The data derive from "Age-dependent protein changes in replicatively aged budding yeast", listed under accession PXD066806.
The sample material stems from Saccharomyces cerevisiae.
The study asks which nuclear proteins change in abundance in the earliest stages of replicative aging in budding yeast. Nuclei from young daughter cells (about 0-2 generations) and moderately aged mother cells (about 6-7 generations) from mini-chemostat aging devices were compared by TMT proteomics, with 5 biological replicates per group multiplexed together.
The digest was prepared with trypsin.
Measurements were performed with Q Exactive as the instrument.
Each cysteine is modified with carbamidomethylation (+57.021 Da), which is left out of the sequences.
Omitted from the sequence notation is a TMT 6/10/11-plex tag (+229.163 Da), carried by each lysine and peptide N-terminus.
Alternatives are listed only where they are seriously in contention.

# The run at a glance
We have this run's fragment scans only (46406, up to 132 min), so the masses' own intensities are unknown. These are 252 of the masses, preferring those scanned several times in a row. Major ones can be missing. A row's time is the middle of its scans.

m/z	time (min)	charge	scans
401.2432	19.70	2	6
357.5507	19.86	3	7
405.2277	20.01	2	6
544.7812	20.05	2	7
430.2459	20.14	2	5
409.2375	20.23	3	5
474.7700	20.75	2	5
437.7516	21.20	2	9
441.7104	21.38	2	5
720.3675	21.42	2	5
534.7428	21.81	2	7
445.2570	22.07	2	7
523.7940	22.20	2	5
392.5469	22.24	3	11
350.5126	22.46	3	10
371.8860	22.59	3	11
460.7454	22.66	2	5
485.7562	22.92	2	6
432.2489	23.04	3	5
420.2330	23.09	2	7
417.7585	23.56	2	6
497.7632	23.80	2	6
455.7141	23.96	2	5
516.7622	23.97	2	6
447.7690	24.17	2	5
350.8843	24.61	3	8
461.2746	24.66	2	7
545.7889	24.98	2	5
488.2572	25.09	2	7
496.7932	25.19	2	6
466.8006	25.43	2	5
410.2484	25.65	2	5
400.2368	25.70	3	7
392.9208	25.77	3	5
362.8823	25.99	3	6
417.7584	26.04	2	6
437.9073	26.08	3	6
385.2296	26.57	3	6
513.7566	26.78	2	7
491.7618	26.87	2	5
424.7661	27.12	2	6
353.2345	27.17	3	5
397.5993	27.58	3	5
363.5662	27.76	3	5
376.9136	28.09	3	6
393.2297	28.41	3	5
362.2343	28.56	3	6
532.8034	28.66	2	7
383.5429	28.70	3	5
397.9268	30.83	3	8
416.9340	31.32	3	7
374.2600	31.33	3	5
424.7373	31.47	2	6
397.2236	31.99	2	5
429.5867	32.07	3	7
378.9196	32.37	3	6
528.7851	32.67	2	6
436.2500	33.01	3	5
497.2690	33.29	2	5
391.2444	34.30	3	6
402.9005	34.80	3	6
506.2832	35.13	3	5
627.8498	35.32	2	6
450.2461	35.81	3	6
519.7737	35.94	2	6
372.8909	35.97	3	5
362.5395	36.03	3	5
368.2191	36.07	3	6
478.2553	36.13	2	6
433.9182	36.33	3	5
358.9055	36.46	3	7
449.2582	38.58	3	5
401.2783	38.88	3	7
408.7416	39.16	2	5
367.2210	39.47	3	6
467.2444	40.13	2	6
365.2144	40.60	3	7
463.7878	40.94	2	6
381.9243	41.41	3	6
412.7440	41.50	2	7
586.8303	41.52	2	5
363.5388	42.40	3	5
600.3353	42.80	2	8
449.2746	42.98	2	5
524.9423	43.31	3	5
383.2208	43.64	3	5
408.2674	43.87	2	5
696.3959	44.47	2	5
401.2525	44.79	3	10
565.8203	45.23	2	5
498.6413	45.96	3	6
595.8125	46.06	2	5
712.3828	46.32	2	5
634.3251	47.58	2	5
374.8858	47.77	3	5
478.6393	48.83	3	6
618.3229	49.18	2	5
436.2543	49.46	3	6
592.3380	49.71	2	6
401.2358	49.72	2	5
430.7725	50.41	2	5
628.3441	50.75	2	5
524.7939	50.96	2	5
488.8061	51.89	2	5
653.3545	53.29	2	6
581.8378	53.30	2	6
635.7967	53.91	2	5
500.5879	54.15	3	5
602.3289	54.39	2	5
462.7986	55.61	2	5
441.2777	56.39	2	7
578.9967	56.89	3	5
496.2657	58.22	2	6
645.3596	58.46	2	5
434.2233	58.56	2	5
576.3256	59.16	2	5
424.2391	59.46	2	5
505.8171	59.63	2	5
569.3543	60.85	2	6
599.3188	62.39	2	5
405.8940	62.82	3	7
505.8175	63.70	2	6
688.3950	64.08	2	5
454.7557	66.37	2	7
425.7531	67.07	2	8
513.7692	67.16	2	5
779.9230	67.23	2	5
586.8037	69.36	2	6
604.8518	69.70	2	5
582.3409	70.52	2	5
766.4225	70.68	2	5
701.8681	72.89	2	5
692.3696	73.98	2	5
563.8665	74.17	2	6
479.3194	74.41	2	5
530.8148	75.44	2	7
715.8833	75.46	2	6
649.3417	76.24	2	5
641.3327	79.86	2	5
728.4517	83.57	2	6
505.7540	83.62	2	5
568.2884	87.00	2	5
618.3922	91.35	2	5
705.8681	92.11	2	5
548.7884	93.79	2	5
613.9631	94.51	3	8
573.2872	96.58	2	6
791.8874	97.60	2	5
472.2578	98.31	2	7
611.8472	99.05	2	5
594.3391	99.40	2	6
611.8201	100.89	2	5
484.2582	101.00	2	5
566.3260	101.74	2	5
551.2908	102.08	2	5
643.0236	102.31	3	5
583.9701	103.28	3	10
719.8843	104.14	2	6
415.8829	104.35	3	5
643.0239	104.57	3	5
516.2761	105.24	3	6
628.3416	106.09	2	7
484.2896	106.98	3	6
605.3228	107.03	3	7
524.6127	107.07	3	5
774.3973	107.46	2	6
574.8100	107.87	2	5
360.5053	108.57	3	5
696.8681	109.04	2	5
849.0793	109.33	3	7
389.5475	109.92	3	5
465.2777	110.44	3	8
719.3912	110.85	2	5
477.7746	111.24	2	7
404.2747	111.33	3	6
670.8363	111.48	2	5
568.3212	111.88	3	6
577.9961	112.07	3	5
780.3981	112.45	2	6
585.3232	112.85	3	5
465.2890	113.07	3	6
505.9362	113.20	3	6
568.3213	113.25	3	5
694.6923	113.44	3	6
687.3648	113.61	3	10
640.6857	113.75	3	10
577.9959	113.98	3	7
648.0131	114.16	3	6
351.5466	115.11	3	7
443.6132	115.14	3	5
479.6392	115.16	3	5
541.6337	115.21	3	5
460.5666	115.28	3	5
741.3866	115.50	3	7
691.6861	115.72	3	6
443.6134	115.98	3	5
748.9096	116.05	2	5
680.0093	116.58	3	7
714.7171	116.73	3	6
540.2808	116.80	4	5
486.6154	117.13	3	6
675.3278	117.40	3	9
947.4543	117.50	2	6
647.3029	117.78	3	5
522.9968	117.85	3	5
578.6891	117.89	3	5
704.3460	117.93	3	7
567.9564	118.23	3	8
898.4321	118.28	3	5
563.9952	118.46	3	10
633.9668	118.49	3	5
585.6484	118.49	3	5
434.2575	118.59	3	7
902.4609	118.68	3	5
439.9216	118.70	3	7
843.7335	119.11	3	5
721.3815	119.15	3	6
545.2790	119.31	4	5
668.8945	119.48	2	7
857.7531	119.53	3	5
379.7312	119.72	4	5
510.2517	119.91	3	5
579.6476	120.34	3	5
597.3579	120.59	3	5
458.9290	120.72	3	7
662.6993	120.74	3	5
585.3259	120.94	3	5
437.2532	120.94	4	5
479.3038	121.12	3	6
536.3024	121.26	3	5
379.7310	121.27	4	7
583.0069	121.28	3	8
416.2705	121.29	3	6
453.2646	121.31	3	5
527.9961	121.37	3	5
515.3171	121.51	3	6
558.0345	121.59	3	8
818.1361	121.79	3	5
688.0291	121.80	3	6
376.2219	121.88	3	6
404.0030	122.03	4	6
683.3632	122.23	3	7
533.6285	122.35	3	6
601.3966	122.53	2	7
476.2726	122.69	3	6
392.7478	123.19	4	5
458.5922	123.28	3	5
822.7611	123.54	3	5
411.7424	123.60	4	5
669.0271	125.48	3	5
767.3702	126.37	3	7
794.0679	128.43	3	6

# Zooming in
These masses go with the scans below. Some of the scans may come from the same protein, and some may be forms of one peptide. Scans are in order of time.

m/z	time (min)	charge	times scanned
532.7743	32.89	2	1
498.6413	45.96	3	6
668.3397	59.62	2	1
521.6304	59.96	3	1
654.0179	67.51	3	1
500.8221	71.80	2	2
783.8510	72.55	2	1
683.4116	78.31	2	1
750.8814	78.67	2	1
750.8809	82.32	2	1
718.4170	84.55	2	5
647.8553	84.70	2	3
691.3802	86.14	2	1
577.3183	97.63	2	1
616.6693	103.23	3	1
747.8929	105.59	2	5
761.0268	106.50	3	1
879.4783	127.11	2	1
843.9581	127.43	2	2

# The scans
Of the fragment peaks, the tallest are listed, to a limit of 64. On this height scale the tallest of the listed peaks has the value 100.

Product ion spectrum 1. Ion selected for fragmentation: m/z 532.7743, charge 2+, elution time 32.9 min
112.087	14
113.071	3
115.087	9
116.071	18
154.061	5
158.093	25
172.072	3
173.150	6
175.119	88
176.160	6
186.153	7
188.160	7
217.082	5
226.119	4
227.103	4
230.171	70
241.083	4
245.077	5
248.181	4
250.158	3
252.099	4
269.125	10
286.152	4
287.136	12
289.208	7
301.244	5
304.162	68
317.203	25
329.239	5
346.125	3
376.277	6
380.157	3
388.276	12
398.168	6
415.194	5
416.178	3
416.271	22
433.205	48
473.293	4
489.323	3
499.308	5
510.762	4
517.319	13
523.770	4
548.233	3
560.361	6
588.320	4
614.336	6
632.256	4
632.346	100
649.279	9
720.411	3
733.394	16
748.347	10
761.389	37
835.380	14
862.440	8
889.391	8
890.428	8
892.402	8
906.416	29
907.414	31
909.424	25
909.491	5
Assignments:
- y1 +R, 175.119
- y2 +E, 304.162
- y3 +E, 433.205
- y4 +D, 548.233
- y5 +T, 649.279
- y6 +V, 748.347
- b1 +S, 317.203
- b2 +V, 416.271
- b3 +T, 517.319
- b4 +D, 632.346
- b5 +E, 761.389
- b6 +E, 890.428
- y1-NH3, 158.093
- y2-H2O, 286.152
- y2-NH3, 287.136
- y3-H2O, 415.194
- y3-NH3, 416.178
- y5-NH3, 632.256
- b3-H2O, 499.308
- b4-H2O, 614.336
- a1, 289.208
- a2, 388.276
- a3, 489.323
- a5, 733.394
- a6, 862.440
- precursor-H2O²⁺, 523.770
- TD internal, 217.082
- DE internal, 245.077
- TDE internal, 346.125
- imm R-NH3, 112.087
- whole tag, 230.171
Putative peptide: SVTDEER, probability 0.99
Source protein: Coatomer subunit beta (SEC26, P41810)

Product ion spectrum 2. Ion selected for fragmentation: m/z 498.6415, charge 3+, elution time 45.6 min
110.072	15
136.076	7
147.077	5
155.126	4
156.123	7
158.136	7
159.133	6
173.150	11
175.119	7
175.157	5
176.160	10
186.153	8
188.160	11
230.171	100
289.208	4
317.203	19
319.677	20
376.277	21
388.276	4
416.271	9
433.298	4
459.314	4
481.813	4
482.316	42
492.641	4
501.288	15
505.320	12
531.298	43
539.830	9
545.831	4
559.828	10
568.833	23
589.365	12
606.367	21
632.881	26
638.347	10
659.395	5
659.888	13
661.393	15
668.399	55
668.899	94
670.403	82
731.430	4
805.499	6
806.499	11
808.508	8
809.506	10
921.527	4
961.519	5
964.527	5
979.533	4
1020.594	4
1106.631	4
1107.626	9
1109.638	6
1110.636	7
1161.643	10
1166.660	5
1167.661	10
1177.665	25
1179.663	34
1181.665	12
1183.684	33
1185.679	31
Assignments:
- y1 +K, 376.277
- y2 +E, 505.320
- y3 +T, 606.367
- y4²⁺ +K, 482.316
- y5²⁺ +D, 539.830
- y6²⁺ +V, 589.365
- b1 +S, 317.203
- b2 +V, 416.271
- b3 +D, 531.298
- b6²⁺ +KTE, 559.828
- a1, 289.208
- a2, 388.276
- precursor-H2O³⁺, 492.641
- whole tag, 230.171
Putative peptide: SVDKTEK, probability 0.99
Source protein: Elongation factor 1-alpha (TEF1, P02994)

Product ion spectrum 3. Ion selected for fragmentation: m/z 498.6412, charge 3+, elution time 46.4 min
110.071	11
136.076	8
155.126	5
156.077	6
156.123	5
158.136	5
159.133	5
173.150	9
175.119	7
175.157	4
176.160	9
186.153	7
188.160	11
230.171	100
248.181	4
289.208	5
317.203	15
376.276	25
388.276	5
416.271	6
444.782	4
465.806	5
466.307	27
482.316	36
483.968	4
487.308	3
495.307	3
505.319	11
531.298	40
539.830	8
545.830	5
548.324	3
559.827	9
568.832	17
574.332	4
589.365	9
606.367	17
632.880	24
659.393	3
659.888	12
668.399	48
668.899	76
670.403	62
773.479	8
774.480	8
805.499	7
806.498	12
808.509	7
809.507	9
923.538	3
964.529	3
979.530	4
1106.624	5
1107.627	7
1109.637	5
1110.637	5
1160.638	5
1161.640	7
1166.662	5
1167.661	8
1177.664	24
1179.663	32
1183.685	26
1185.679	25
Same precursor as scan 2. Recurring here: scan 2's b3, b6²⁺, y1, y2, y3, y4²⁺, y5²⁺ and y6²⁺.
Assignments:
- y1 +K, 376.276
- y2 +E, 505.319
- y3 +T, 606.367
- y4²⁺ +K, 482.316
- y5²⁺ +D, 539.830
- y6²⁺ +V, 589.365
- b1 +S, 317.203
- b2 +V, 416.271
- b3 +D, 531.298
- b4²⁺ +K, 444.782
- b5²⁺ +T, 495.307
- b6²⁺ +E, 559.827
- y2-H2O, 487.308
- a1, 289.208
- a2, 388.276
- whole tag, 230.171
Putative peptide: SVDKTEK, probability 0.99
Source protein: Elongation factor 1-alpha (TEF1, P02994)

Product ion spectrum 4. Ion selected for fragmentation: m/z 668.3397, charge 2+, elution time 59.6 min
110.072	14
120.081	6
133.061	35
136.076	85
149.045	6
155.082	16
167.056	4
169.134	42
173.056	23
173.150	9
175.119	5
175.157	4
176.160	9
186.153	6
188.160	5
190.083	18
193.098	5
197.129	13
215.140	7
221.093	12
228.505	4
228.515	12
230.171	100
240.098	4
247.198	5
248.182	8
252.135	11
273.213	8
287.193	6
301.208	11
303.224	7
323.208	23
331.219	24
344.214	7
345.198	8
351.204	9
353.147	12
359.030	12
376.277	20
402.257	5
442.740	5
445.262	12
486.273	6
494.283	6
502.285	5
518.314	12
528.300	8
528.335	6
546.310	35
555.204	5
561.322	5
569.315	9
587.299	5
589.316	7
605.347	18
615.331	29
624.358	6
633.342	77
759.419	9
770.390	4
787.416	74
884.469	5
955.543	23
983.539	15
Assignments:
- y1 +N, 133.061
- y2 +G, 190.083
- y3 +Y, 353.147
- b1 +T, 331.219
- b2 +N, 445.262
- b3 +T, 546.310
- b4 +S, 633.342
- b6 +PG, 787.416
- b7 +P, 884.469
- b8 +V, 983.539
- y2-NH3, 173.056
- b3-H2O, 528.300
- b4-H2O, 615.331
- b6-NH3, 770.390
- a1, 303.224
- a3, 518.314
- a4, 605.347
- a6, 759.419
- a8, 955.543
- PG internal, 155.082
- PV-CO internal, 169.134
- YG-CO internal, 193.098
- PV internal, 197.129
- YG internal, 221.093
- PGP internal, 252.135
- PGPV internal, 351.204
- imm Y, 136.076
- whole tag, 230.171
Putative peptide: TNTSPGPVYGN, probability 0.99
Source protein: D-arabinono-1,4-lactone oxidase (ALO1, P54783)

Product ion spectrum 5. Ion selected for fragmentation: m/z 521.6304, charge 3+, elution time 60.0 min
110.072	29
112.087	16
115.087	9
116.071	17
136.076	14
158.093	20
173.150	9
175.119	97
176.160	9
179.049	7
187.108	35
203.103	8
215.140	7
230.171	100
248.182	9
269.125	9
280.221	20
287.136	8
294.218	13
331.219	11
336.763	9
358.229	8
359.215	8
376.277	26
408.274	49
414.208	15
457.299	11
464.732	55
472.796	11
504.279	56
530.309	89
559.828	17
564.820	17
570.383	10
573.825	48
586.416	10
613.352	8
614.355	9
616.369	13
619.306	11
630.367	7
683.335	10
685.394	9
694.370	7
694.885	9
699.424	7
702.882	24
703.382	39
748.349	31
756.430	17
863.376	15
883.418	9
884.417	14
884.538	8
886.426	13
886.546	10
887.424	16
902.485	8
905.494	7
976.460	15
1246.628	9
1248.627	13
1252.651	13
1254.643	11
Assignments:
- y1 +R, 175.119
- y4 +SLE, 504.279
- y5 +D, 619.306
- y6 +E, 748.349
- y7 +D, 863.376
- y8 +I, 976.460
- b1²⁺ +K, 294.218
- b3²⁺ +ID, 408.274
- b4²⁺ +E, 472.796
- b5²⁺ +D, 530.309
- b6²⁺ +S, 573.825
- b7²⁺ +L, 630.367
- b8²⁺ +E, 694.885
- y1-NH3, 158.093
- y2-NH3, 287.136
- b6-H2O²⁺, 564.820
- imm R-NH3, 112.087
- whole tag, 230.171
Putative peptide: KIDEDSLER, probability 0.99
Source protein: Coatomer subunit beta (SEC26, P41810)

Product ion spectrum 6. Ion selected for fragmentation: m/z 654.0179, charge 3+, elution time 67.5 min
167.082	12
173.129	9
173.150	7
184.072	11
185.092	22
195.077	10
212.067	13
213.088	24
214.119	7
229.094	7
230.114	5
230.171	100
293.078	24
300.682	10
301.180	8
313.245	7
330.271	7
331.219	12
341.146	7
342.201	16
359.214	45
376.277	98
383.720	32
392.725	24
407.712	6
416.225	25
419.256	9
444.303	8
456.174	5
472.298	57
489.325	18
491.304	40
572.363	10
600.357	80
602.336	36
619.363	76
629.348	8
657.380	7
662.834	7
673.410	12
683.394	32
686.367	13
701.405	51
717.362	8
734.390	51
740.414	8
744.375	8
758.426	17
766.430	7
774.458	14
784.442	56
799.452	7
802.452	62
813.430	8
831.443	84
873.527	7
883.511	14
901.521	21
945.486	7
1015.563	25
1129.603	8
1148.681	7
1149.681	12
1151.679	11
Assignments:
- y1 +K, 376.277
- y2 +D, 491.304
- y3 +Q, 619.363
- y4 +D, 734.390
- y5 +P, 831.443
- y5²⁺, 416.225
- y6 +N, 945.486
- b1 +E, 359.214
- b2 +L, 472.298
- b3 +Q, 600.357
- b4 +T, 701.405
- b5 +T, 802.452
- b6 +V, 901.521
- b7 +N, 1015.563
- b8 +N, 1129.603
- y3-NH3, 602.336
- y3-H2O²⁺, 301.180
- y4-NH3, 717.362
- y5-H2O, 813.430
- y5-NH3²⁺, 407.712
- b4-H2O, 683.394
- b5-H2O, 784.442
- b6-H2O, 883.511
- a1, 331.219
- a2, 444.303
- a3, 572.363
- a4, 673.410
- a5, 774.458
- a6, 873.527
- PD-CO internal, 185.092
- PD internal, 213.088
- VN internal, 214.119
- NN internal, 229.094
- QT internal, 230.114
- PDQ internal, 341.146
- PDQD internal, 456.174
- whole tag, 230.171
Putative peptide: ELQTTVNNPDQDK, probability 0.99
Source protein: Coatomer subunit beta (SEC26, P41810)

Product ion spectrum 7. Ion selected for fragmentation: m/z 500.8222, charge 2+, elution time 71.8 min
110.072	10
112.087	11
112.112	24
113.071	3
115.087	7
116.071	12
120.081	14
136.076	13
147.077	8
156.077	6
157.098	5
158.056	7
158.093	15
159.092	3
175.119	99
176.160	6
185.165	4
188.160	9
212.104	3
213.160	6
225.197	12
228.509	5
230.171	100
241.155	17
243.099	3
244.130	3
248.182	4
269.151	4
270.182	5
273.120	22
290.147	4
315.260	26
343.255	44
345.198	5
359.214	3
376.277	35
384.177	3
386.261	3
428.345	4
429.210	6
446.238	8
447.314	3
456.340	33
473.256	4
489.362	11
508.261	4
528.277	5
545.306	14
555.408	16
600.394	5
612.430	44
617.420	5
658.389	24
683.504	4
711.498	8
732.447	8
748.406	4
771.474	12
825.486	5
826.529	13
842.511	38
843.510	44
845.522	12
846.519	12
Assignments:
- y1 +R, 175.119
- y2 +D, 290.147
- y4 +GV, 446.238
- y5 +V, 545.306
- y6 +I, 658.389
- b1 +I, 343.255
- b2 +I, 456.340
- b3 +V, 555.408
- b4 +G, 612.430
- b5 +V, 711.498
- b6 +D, 826.529
- y1-NH3, 158.093
- y2-NH3, 273.120
- y4-NH3, 429.210
- y5-NH3, 528.277
- a1, 315.260
- a2, 428.345
- a5, 683.504
- VG internal, 157.098
- IV-CO internal, 185.165
- IV internal, 213.160
- IVG internal, 270.182
- imm R-NH3, 112.087
- whole tag, 230.171
Putative peptide: IIVGVDR, probability 0.98
Source protein: Alpha,alpha-trehalose-phosphate synthase [UDP-forming] 56 kDa subunit (TPS1, Q00764)

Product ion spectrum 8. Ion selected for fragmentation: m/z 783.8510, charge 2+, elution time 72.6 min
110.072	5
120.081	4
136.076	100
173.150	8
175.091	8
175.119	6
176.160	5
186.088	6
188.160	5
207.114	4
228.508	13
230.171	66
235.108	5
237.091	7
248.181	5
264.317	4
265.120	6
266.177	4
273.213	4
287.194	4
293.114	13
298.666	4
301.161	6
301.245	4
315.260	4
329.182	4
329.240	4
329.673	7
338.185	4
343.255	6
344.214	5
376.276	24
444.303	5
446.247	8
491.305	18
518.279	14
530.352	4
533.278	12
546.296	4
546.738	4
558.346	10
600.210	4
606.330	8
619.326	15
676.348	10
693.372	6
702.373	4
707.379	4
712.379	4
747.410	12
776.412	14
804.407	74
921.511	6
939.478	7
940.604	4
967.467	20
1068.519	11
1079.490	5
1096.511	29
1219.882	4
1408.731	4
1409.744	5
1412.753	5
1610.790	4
Assignments:
- y2 +MS, 237.091
- b1 +N, 344.214
- b3 +SS, 518.279
- b4 +T, 619.326
- b5 +G, 676.348
- b6 +Q, 804.407
- b7 +Y, 967.467
- b8 +E, 1096.511
- b8-NH3, 1079.490
- a6, 776.412
- a7, 939.478
- a8, 1068.519
- GQ internal, 186.088
- YA-CO internal, 207.114
- YA internal, 235.108
- YE-CO internal, 265.120
- YE internal, 293.114
- imm Y, 136.076
- whole tag, 230.171
Putative peptide: NSSTGQYEYAMS, probability 0.99
Source protein: Alpha,alpha-trehalose-phosphate synthase [UDP-forming] 56 kDa subunit (TPS1, Q00764)

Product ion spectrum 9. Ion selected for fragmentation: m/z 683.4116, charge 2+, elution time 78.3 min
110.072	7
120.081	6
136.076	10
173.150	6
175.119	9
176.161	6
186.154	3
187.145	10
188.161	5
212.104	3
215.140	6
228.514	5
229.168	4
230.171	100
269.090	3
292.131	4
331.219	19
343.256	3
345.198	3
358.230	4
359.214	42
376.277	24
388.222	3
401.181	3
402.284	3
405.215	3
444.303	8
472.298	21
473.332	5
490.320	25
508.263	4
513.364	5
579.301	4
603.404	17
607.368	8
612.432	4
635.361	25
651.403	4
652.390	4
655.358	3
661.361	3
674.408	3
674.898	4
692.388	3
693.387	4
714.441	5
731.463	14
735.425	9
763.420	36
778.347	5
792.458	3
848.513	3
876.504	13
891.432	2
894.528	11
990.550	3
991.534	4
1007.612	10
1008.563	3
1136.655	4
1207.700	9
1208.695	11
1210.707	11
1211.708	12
Assignments:
- y1 +K, 376.277
- y2 +N, 490.320
- y3 +I, 603.404
- y4 +Q, 731.463
- y5 +Y, 894.528
- y6 +L, 1007.612
- b1 +E, 359.214
- b2 +L, 472.298
- b3 +Y, 635.361
- b4 +Q, 763.420
- b5 +I, 876.504
- b6 +N, 990.550
- y4-NH3, 714.441
- a1, 331.219
- a2, 444.303
- a3, 607.368
- a4, 735.425
- a5, 848.513
- precursor-H2O²⁺, 674.408
- precursor-NH3²⁺, 674.898
- YQ internal, 292.131
- LYQ internal, 405.215
- imm Y, 136.076
- whole tag, 230.171
Putative peptide: ELYQINK, probability 0.99
Source protein: Vacuolar protein-sorting-associated protein 24 (VPS24, P36095)

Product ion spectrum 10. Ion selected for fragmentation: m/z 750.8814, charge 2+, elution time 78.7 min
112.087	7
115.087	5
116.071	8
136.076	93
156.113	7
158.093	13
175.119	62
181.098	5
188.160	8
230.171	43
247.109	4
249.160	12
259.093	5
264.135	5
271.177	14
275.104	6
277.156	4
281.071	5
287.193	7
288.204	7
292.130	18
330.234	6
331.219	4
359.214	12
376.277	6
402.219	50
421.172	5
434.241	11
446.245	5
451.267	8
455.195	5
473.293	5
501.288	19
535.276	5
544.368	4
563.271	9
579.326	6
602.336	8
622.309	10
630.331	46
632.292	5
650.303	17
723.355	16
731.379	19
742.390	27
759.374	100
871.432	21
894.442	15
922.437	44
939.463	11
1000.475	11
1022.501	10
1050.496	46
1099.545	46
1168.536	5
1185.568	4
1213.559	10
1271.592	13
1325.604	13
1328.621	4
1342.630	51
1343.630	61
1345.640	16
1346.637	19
Assignments:
- y1 +R, 175.119
- y2 +L, 288.204
- y3 +Y, 451.267
- y4 +Q, 579.326
- y5 +Y, 742.390
- y6 +E, 871.432
- y7 +E, 1000.475
- y8 +V, 1099.545
- b1 +G, 287.193
- b2 +D, 402.219
- b3 +V, 501.288
- b4 +E, 630.331
- b5 +E, 759.374
- b6 +Y, 922.437
- b7 +Q, 1050.496
- b8 +Y, 1213.559
- y1-NH3, 158.093
- y2-NH3, 271.177
- y3-NH3, 434.241
- a3, 473.293
- a4, 602.336
- a5, 731.379
- a6, 894.442
- a7, 1022.501
- a8, 1185.568
- YL-CO internal, 249.160
- EE internal, 259.093
- YQ-CO internal, 264.135
- YL internal, 277.156
- YQ internal, 292.130
- EYQ internal, 421.172
- YQY internal, 455.195
- imm R-NH3, 112.087
- imm Y, 136.076
- whole tag, 230.171
Putative peptide: GDVEEYQYLR, probability 0.99
Source protein: Alpha,alpha-trehalose-phosphate synthase [UDP-forming] 56 kDa subunit (TPS1, Q00764)

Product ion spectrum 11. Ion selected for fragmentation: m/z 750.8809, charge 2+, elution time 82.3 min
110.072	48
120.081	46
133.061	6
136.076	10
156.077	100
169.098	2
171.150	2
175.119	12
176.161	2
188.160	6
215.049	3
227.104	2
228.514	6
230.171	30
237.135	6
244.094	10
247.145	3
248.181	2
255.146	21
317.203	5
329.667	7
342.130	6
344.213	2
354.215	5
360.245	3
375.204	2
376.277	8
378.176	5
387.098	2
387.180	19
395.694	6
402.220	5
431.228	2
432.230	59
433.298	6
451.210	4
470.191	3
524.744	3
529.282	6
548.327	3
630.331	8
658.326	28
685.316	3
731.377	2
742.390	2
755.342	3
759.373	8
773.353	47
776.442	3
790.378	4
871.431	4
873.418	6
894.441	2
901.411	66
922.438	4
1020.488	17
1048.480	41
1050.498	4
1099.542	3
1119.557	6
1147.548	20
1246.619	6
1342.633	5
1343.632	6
The same precursor as scan 10, but 4 min later. Recurring here: scan 10's b4, b5, b6, b7, y1, y5, y6 and y8.
Assignments:
- y1 +R, 175.119
- y5, 742.390
- y6 +E, 871.431
- y8 +VE, 1099.542
- b2 +GD, 402.220
- b4 +VE, 630.331
- b5 +E, 759.373
- b6 +Y, 922.438
- b7 +Q, 1050.498
- a5, 731.377
- a6, 894.441
- imm Y, 136.076
- whole tag, 230.171
Putative peptide: GDVEEYQYLR, probability 0.90
Source protein: Alpha,alpha-trehalose-phosphate synthase [UDP-forming] 56 kDa subunit (TPS1, Q00764)

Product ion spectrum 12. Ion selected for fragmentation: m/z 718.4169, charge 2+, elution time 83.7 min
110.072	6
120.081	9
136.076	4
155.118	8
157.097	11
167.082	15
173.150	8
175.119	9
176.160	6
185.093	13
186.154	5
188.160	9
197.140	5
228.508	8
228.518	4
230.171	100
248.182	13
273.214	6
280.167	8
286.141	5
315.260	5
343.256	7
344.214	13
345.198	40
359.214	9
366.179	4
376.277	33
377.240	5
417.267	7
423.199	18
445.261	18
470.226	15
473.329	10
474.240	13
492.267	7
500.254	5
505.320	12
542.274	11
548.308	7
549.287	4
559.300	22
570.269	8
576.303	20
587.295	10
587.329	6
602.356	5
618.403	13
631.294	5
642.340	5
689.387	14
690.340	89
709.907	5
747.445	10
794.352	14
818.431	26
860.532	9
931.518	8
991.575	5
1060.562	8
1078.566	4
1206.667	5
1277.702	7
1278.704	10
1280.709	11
Assignments:
- y1 +K, 376.277
- y2 +E, 505.320
- y3 +L, 618.403
- y4 +E, 747.445
- y5 +I, 860.532
- y6 +M, 991.575
- b1 +N, 344.214
- b2 +T, 445.261
- b3 +M, 576.303
- b4 +I, 689.387
- b5 +E, 818.431
- b6 +L, 931.518
- b7 +E, 1060.562
- a2, 417.267
- a3, 548.308
- precursor-NH3²⁺, 709.907
- whole tag, 230.171
Putative peptide: NTMIELEK, probability 0.99
Source protein: Vacuolar protein-sorting-associated protein 24 (VPS24, P36095)

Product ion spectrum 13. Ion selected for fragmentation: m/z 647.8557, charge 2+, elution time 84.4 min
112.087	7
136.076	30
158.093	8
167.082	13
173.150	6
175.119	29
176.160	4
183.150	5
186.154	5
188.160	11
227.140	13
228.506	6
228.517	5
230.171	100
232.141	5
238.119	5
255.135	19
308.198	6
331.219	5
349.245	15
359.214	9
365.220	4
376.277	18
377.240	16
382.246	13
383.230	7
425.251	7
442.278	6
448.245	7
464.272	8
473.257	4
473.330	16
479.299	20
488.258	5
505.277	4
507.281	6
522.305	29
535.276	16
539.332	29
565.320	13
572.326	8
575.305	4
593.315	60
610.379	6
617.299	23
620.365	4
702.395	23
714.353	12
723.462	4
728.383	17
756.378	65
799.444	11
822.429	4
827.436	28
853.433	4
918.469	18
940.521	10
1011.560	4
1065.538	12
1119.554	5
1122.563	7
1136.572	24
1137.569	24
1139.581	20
Assignments:
- y1 +R, 175.119
- y2 +G, 232.141
- y4 +PL, 442.278
- y5 +P, 539.332
- y6 +Y, 702.395
- y8 +SE, 918.469
- b1 +F, 377.240
- b2 +S, 464.272
- b3 +E, 593.315
- b4 +Y, 756.378
- b5 +P, 853.433
- y1-NH3, 158.093
- y4-NH3, 425.251
- y5-NH3, 522.305
- b3-H2O, 575.305
- a1, 349.245
- a3, 565.320
- a4, 728.383
- PPL internal, 308.198
- PPLG internal, 365.220
- imm R-NH3, 112.087
- imm Y, 136.076
- whole tag, 230.171
Putative peptide: FSEYPPLGR, probability 0.99
Source protein: Elongation factor 1-alpha (TEF1, P02994)

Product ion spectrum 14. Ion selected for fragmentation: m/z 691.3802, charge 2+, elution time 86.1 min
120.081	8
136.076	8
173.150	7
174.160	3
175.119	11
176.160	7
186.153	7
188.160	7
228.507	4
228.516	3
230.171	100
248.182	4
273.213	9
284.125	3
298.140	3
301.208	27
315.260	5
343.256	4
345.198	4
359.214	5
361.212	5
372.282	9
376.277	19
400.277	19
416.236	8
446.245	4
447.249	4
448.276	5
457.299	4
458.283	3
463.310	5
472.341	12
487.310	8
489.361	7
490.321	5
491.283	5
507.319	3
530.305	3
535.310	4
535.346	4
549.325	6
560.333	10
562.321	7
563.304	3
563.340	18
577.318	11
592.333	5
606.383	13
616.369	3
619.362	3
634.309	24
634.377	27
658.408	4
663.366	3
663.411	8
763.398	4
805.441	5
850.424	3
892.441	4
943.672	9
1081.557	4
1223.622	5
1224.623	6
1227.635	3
Assignments:
- y1 +K, 376.277
- y2 +N, 490.321
- y3 +E, 619.362
- y4 +W, 805.441
- y6 +FE, 1081.557
- b1 +A, 301.208
- b2 +F, 448.276
- b3 +E, 577.318
- b4 +W, 763.398
- b5 +E, 892.441
- a1, 273.213
- a3, 549.325
- imm F, 120.081
- whole tag, 230.171
Putative peptide: AFEWENK, probability 0.99
Source protein: Coatomer subunit beta (SEC26, P41810)

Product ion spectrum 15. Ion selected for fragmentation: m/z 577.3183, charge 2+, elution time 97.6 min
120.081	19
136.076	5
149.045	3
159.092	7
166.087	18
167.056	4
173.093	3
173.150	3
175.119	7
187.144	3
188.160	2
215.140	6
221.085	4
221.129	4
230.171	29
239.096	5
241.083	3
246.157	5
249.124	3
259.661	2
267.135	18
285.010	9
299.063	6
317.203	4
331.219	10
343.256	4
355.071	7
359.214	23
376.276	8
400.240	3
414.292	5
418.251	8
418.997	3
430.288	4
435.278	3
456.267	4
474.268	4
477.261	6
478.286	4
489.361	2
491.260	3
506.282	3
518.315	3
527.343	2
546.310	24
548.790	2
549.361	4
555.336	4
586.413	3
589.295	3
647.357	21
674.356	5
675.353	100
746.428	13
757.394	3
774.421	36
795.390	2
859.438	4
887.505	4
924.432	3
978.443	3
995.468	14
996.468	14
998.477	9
Assignments:
- y1 +F, 166.087
- y2 +T, 267.135
- b1 +S, 317.203
- b2 +T, 418.251
- b3 +Q, 546.310
- b4 +E, 675.353
- b5 +V, 774.421
- b6 +I, 887.505
- y2-H2O, 249.124
- b2-H2O, 400.240
- b5-NH3, 757.394
- a3, 518.315
- a4, 647.357
- a5, 746.428
- IT-CO internal, 187.144
- IT internal, 215.140
- imm F, 120.081
- whole tag, 230.171
Putative peptide: STQEVITF, probability 0.99
Source protein: D-arabinono-1,4-lactone oxidase (ALO1, P54783)

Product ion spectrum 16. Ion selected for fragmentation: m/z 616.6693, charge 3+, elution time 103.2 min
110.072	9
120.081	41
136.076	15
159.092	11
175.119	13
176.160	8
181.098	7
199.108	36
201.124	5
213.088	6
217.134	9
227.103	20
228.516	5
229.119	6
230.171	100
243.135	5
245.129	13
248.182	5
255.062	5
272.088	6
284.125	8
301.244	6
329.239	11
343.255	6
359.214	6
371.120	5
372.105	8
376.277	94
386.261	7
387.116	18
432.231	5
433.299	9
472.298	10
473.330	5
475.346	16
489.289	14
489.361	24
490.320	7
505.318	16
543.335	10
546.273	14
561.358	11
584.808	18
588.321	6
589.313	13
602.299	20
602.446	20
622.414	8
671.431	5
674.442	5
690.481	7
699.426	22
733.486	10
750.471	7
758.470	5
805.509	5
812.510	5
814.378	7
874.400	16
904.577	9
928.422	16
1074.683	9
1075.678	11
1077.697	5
Assignments:
- y1 +K, 376.277
- y2 +N, 490.320
- y3 +A, 561.358
- y4 +L, 674.442
- b1 +E, 359.214
- b3 +QD, 602.299
- b5 +PD, 814.378
- b6 +N, 928.422
- imm F, 120.081
- whole tag, 230.171
Putative peptide: EQDPDNVFLANK, probability 0.99
Source protein: D-arabinono-1,4-lactone oxidase (ALO1, P54783)

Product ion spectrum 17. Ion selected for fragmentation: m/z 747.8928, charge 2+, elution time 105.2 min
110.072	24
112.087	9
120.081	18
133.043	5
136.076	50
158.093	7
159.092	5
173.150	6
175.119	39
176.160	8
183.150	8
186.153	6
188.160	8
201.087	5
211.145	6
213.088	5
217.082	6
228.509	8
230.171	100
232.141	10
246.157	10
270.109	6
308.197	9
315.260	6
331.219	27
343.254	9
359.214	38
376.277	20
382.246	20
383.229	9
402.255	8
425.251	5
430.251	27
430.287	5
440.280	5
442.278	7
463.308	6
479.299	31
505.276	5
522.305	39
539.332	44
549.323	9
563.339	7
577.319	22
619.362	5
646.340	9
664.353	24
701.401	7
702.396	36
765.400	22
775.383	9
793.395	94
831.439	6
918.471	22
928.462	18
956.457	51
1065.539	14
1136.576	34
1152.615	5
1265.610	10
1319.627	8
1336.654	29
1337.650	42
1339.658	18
Against scan 13, the neutral mass is about 200.07 Da heavier. Shared peaks include scan 13's y1, y2, y4, y5, y6 and y8. Shifted by that mass: that scan's b1 to 577.319 (b3 here), b2 to 664.353 (b4 here), b3 to 793.395 (b5 here), b4 to 956.457 (b6 here).
Assignments:
- y1 +R, 175.119
- y2 +G, 232.141
- y4 +PL, 442.278
- y5 +P, 539.332
- y6 +Y, 702.396
- y7 +E, 831.439
- y8 +S, 918.471
- y9 +F, 1065.539
- y10 +A, 1136.576
- b1 +E, 359.214
- b2 +A, 430.251
- b3 +F, 577.319
- b4 +S, 664.353
- b5 +E, 793.395
- b6 +Y, 956.457
- y1-NH3, 158.093
- y4-NH3, 425.251
- y5-NH3, 522.305
- b4-H2O, 646.340
- b5-H2O, 775.383
- a1, 331.219
- a2, 402.255
- a3, 549.323
- a5, 765.400
- a6, 928.462
- PL-CO internal, 183.150
- PL internal, 211.145
- SE internal, 217.082
- PPL internal, 308.197
- imm R-NH3, 112.087
- imm F, 120.081
- imm Y, 136.076
- whole tag, 230.171
Putative peptide: EAFSEYPPLGR, probability 0.99
Source protein: Elongation factor 1-alpha (TEF1, P02994)

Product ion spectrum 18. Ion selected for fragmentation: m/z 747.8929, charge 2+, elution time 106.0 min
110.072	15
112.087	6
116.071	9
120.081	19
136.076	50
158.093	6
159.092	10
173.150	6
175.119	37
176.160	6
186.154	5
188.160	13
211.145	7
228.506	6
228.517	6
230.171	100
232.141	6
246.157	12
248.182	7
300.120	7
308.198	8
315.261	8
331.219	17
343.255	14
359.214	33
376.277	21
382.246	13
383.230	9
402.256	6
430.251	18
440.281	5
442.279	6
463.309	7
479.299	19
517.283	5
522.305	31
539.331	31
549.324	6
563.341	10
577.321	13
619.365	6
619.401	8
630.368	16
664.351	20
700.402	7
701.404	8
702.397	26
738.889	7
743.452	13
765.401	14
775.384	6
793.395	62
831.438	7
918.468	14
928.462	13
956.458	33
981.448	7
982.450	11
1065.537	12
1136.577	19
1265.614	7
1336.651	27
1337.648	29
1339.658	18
Same precursor as scan 17. Shared peaks include scan 17's y2, y4, y5, y6, y7, y8, y9 and y10.
Assignments:
- y1 +R, 175.119
- y2 +G, 232.141
- y4 +PL, 442.279
- y5 +P, 539.331
- y6 +Y, 702.397
- y7 +E, 831.438
- y8 +S, 918.468
- y9 +F, 1065.537
- y10 +A, 1136.577
- b1 +E, 359.214
- b2 +A, 430.251
- b3 +F, 577.321
- b4 +S, 664.351
- b5 +E, 793.395
- b6 +Y, 956.458
- y1-NH3, 158.093
- y5-NH3, 522.305
- b5-H2O, 775.384
- a1, 331.219
- a2, 402.256
- a3, 549.324
- a5, 765.401
- a6, 928.462
- precursor-H2O²⁺, 738.889
- PL internal, 211.145
- PPL internal, 308.198
- imm R-NH3, 112.087
- imm F, 120.081
- imm Y, 136.076
- whole tag, 230.171
Putative peptide: EAFSEYPPLGR, probability 0.99
Source protein: Elongation factor 1-alpha (TEF1, P02994)

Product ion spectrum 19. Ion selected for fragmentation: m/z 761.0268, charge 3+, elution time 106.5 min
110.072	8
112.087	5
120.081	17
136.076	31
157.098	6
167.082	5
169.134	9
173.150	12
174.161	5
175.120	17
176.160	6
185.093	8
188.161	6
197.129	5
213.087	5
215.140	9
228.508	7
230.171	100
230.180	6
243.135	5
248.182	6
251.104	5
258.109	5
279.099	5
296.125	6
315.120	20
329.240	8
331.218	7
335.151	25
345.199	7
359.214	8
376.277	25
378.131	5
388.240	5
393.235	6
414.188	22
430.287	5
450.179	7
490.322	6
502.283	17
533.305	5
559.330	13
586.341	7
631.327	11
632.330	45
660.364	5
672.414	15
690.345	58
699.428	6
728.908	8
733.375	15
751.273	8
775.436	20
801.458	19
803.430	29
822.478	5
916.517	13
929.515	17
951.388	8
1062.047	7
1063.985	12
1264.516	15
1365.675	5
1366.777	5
Assignments:
- y1 +R, 175.120
- y2 +C, 335.151
- y3 +D, 450.179
- y6 +GED, 751.273
- y8 +SL, 951.388
- y11 +PSE, 1264.516
- b2 +GT, 388.240
- b3 +N, 502.283
- b5 +MG, 690.345
- b6 +I, 803.430
- b7 +L, 916.517
- a6, 775.436
- imm R-NH3, 112.087
- whole tag, 230.171
Putative peptide: GTNMGILTPSESLGEDDCR, probability 0.99
Source protein: Coatomer subunit beta (SEC26, P41810)

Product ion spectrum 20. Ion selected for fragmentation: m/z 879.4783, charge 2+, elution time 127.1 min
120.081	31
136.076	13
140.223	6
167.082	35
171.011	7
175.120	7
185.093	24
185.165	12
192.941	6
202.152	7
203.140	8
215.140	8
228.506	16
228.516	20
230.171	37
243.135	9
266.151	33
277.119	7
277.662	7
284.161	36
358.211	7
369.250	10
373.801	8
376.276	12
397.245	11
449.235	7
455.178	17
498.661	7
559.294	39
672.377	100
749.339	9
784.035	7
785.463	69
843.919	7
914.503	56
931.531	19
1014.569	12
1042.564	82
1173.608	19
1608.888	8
Assignments:
- y2 +LA, 203.140
- b3 +EAE, 559.294
- b4 +L, 672.377
- b5 +L, 785.463
- b6 +E, 914.503
- b7 +Q, 1042.564
- b8 +M, 1173.608
- a7, 1014.569
- PS-H2O internal, 167.082
- PS internal, 185.093
- EL-CO internal, 215.140
- EL internal, 243.135
- VPS-H2O internal, 266.151
- VPS internal, 284.161
- PSVL internal, 397.245
- whole tag, 230.171
Putative peptide: EAELLEQMVPSVLA, probability 0.99
Source protein: Coatomer subunit beta (SEC26, P41810)

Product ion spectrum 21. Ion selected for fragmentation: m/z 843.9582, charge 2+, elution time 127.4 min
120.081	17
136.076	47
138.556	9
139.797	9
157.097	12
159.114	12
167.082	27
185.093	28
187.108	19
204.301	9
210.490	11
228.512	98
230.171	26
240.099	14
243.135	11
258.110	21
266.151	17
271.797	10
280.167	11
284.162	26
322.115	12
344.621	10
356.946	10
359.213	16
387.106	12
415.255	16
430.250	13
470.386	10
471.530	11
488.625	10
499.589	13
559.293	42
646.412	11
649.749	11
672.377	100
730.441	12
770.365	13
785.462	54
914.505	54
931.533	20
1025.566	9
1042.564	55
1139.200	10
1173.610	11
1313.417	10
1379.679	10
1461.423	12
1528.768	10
Compared with scan 20, this peptide measures about 71.04 Da lighter. Recurring here: scan 20's b3, b4, b5, b6, b7 and b8.
Assignments:
- y4, 415.255
- b1 +E, 359.213
- b2 +A, 430.250
- b3 +E, 559.293
- b4 +L, 672.377
- b5 +L, 785.462
- b6 +E, 914.505
- b7 +Q, 1042.564
- b8 +M, 1173.610
- VPS-H2O internal, 266.151
- VPS internal, 284.162
- whole tag, 230.171
Putative peptide: EAELLEQMVPSVL, probability 0.99
Source protein: Coatomer subunit beta (SEC26, P41810)

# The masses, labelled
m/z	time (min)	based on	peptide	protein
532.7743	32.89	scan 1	SVTDEER	SEC26
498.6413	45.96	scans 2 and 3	SVDKTEK	TEF1
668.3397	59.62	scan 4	TNTSPGPVYGN	ALO1
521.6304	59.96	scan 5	KIDEDSLER	SEC26
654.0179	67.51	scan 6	ELQTTVNNPDQDK	SEC26
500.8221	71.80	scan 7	IIVGVDR	TPS1
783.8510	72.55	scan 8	NSSTGQYEYAMS	TPS1
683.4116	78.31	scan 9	ELYQINK	VPS24
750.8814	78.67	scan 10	GDVEEYQYLR	TPS1
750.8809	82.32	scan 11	GDVEEYQYLR	TPS1
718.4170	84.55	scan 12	NTMIELEK	VPS24
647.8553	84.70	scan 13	FSEYPPLGR	TEF1
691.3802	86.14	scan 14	AFEWENK	SEC26
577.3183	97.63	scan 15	STQEVITF	ALO1
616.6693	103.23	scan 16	EQDPDNVFLANK	ALO1
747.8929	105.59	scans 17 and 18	EAFSEYPPLGR	TEF1
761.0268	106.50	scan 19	GTNMGILTPSESLGEDDCR	SEC26
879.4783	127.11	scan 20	EAELLEQMVPSVLA	SEC26
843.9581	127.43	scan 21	EAELLEQMVPSVL	SEC26

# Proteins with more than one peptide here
- Scans 1, 5, 6, 14, 19, 20 and 21: 7 peptides of Coatomer subunit beta (SEC26, P41810). These scans cover residues 131-144, 364-376, 540-546, 614-622, 862-868 and 888-906 of its 973 residues.
- Scans 2, 3, 13, 17 and 18: 3 peptides of Elongation factor 1-alpha (TEF1, P02994). These scans cover residues 411-421 and 438-444 of its 458 residues.
- Scans 4, 15 and 16: 3 peptides of D-arabinono-1,4-lactone oxidase (ALO1, P54783). These scans cover residues 198-205, 375-385 and 499-510 of its 526 residues.
- Scans 7, 8, 10 and 11: 3 peptides of Alpha,alpha-trehalose-phosphate synthase [UDP-forming] 56 kDa subunit (TPS1, Q00764). These scans cover residues 32-43, 287-293 and 332-341 of its 495 residues.
- Scans 9 and 12: 2 peptides of Vacuolar protein-sorting-associated protein 24 (VPS24, P36095). These scans cover residues 67-73 and 126-133 of its 224 residues.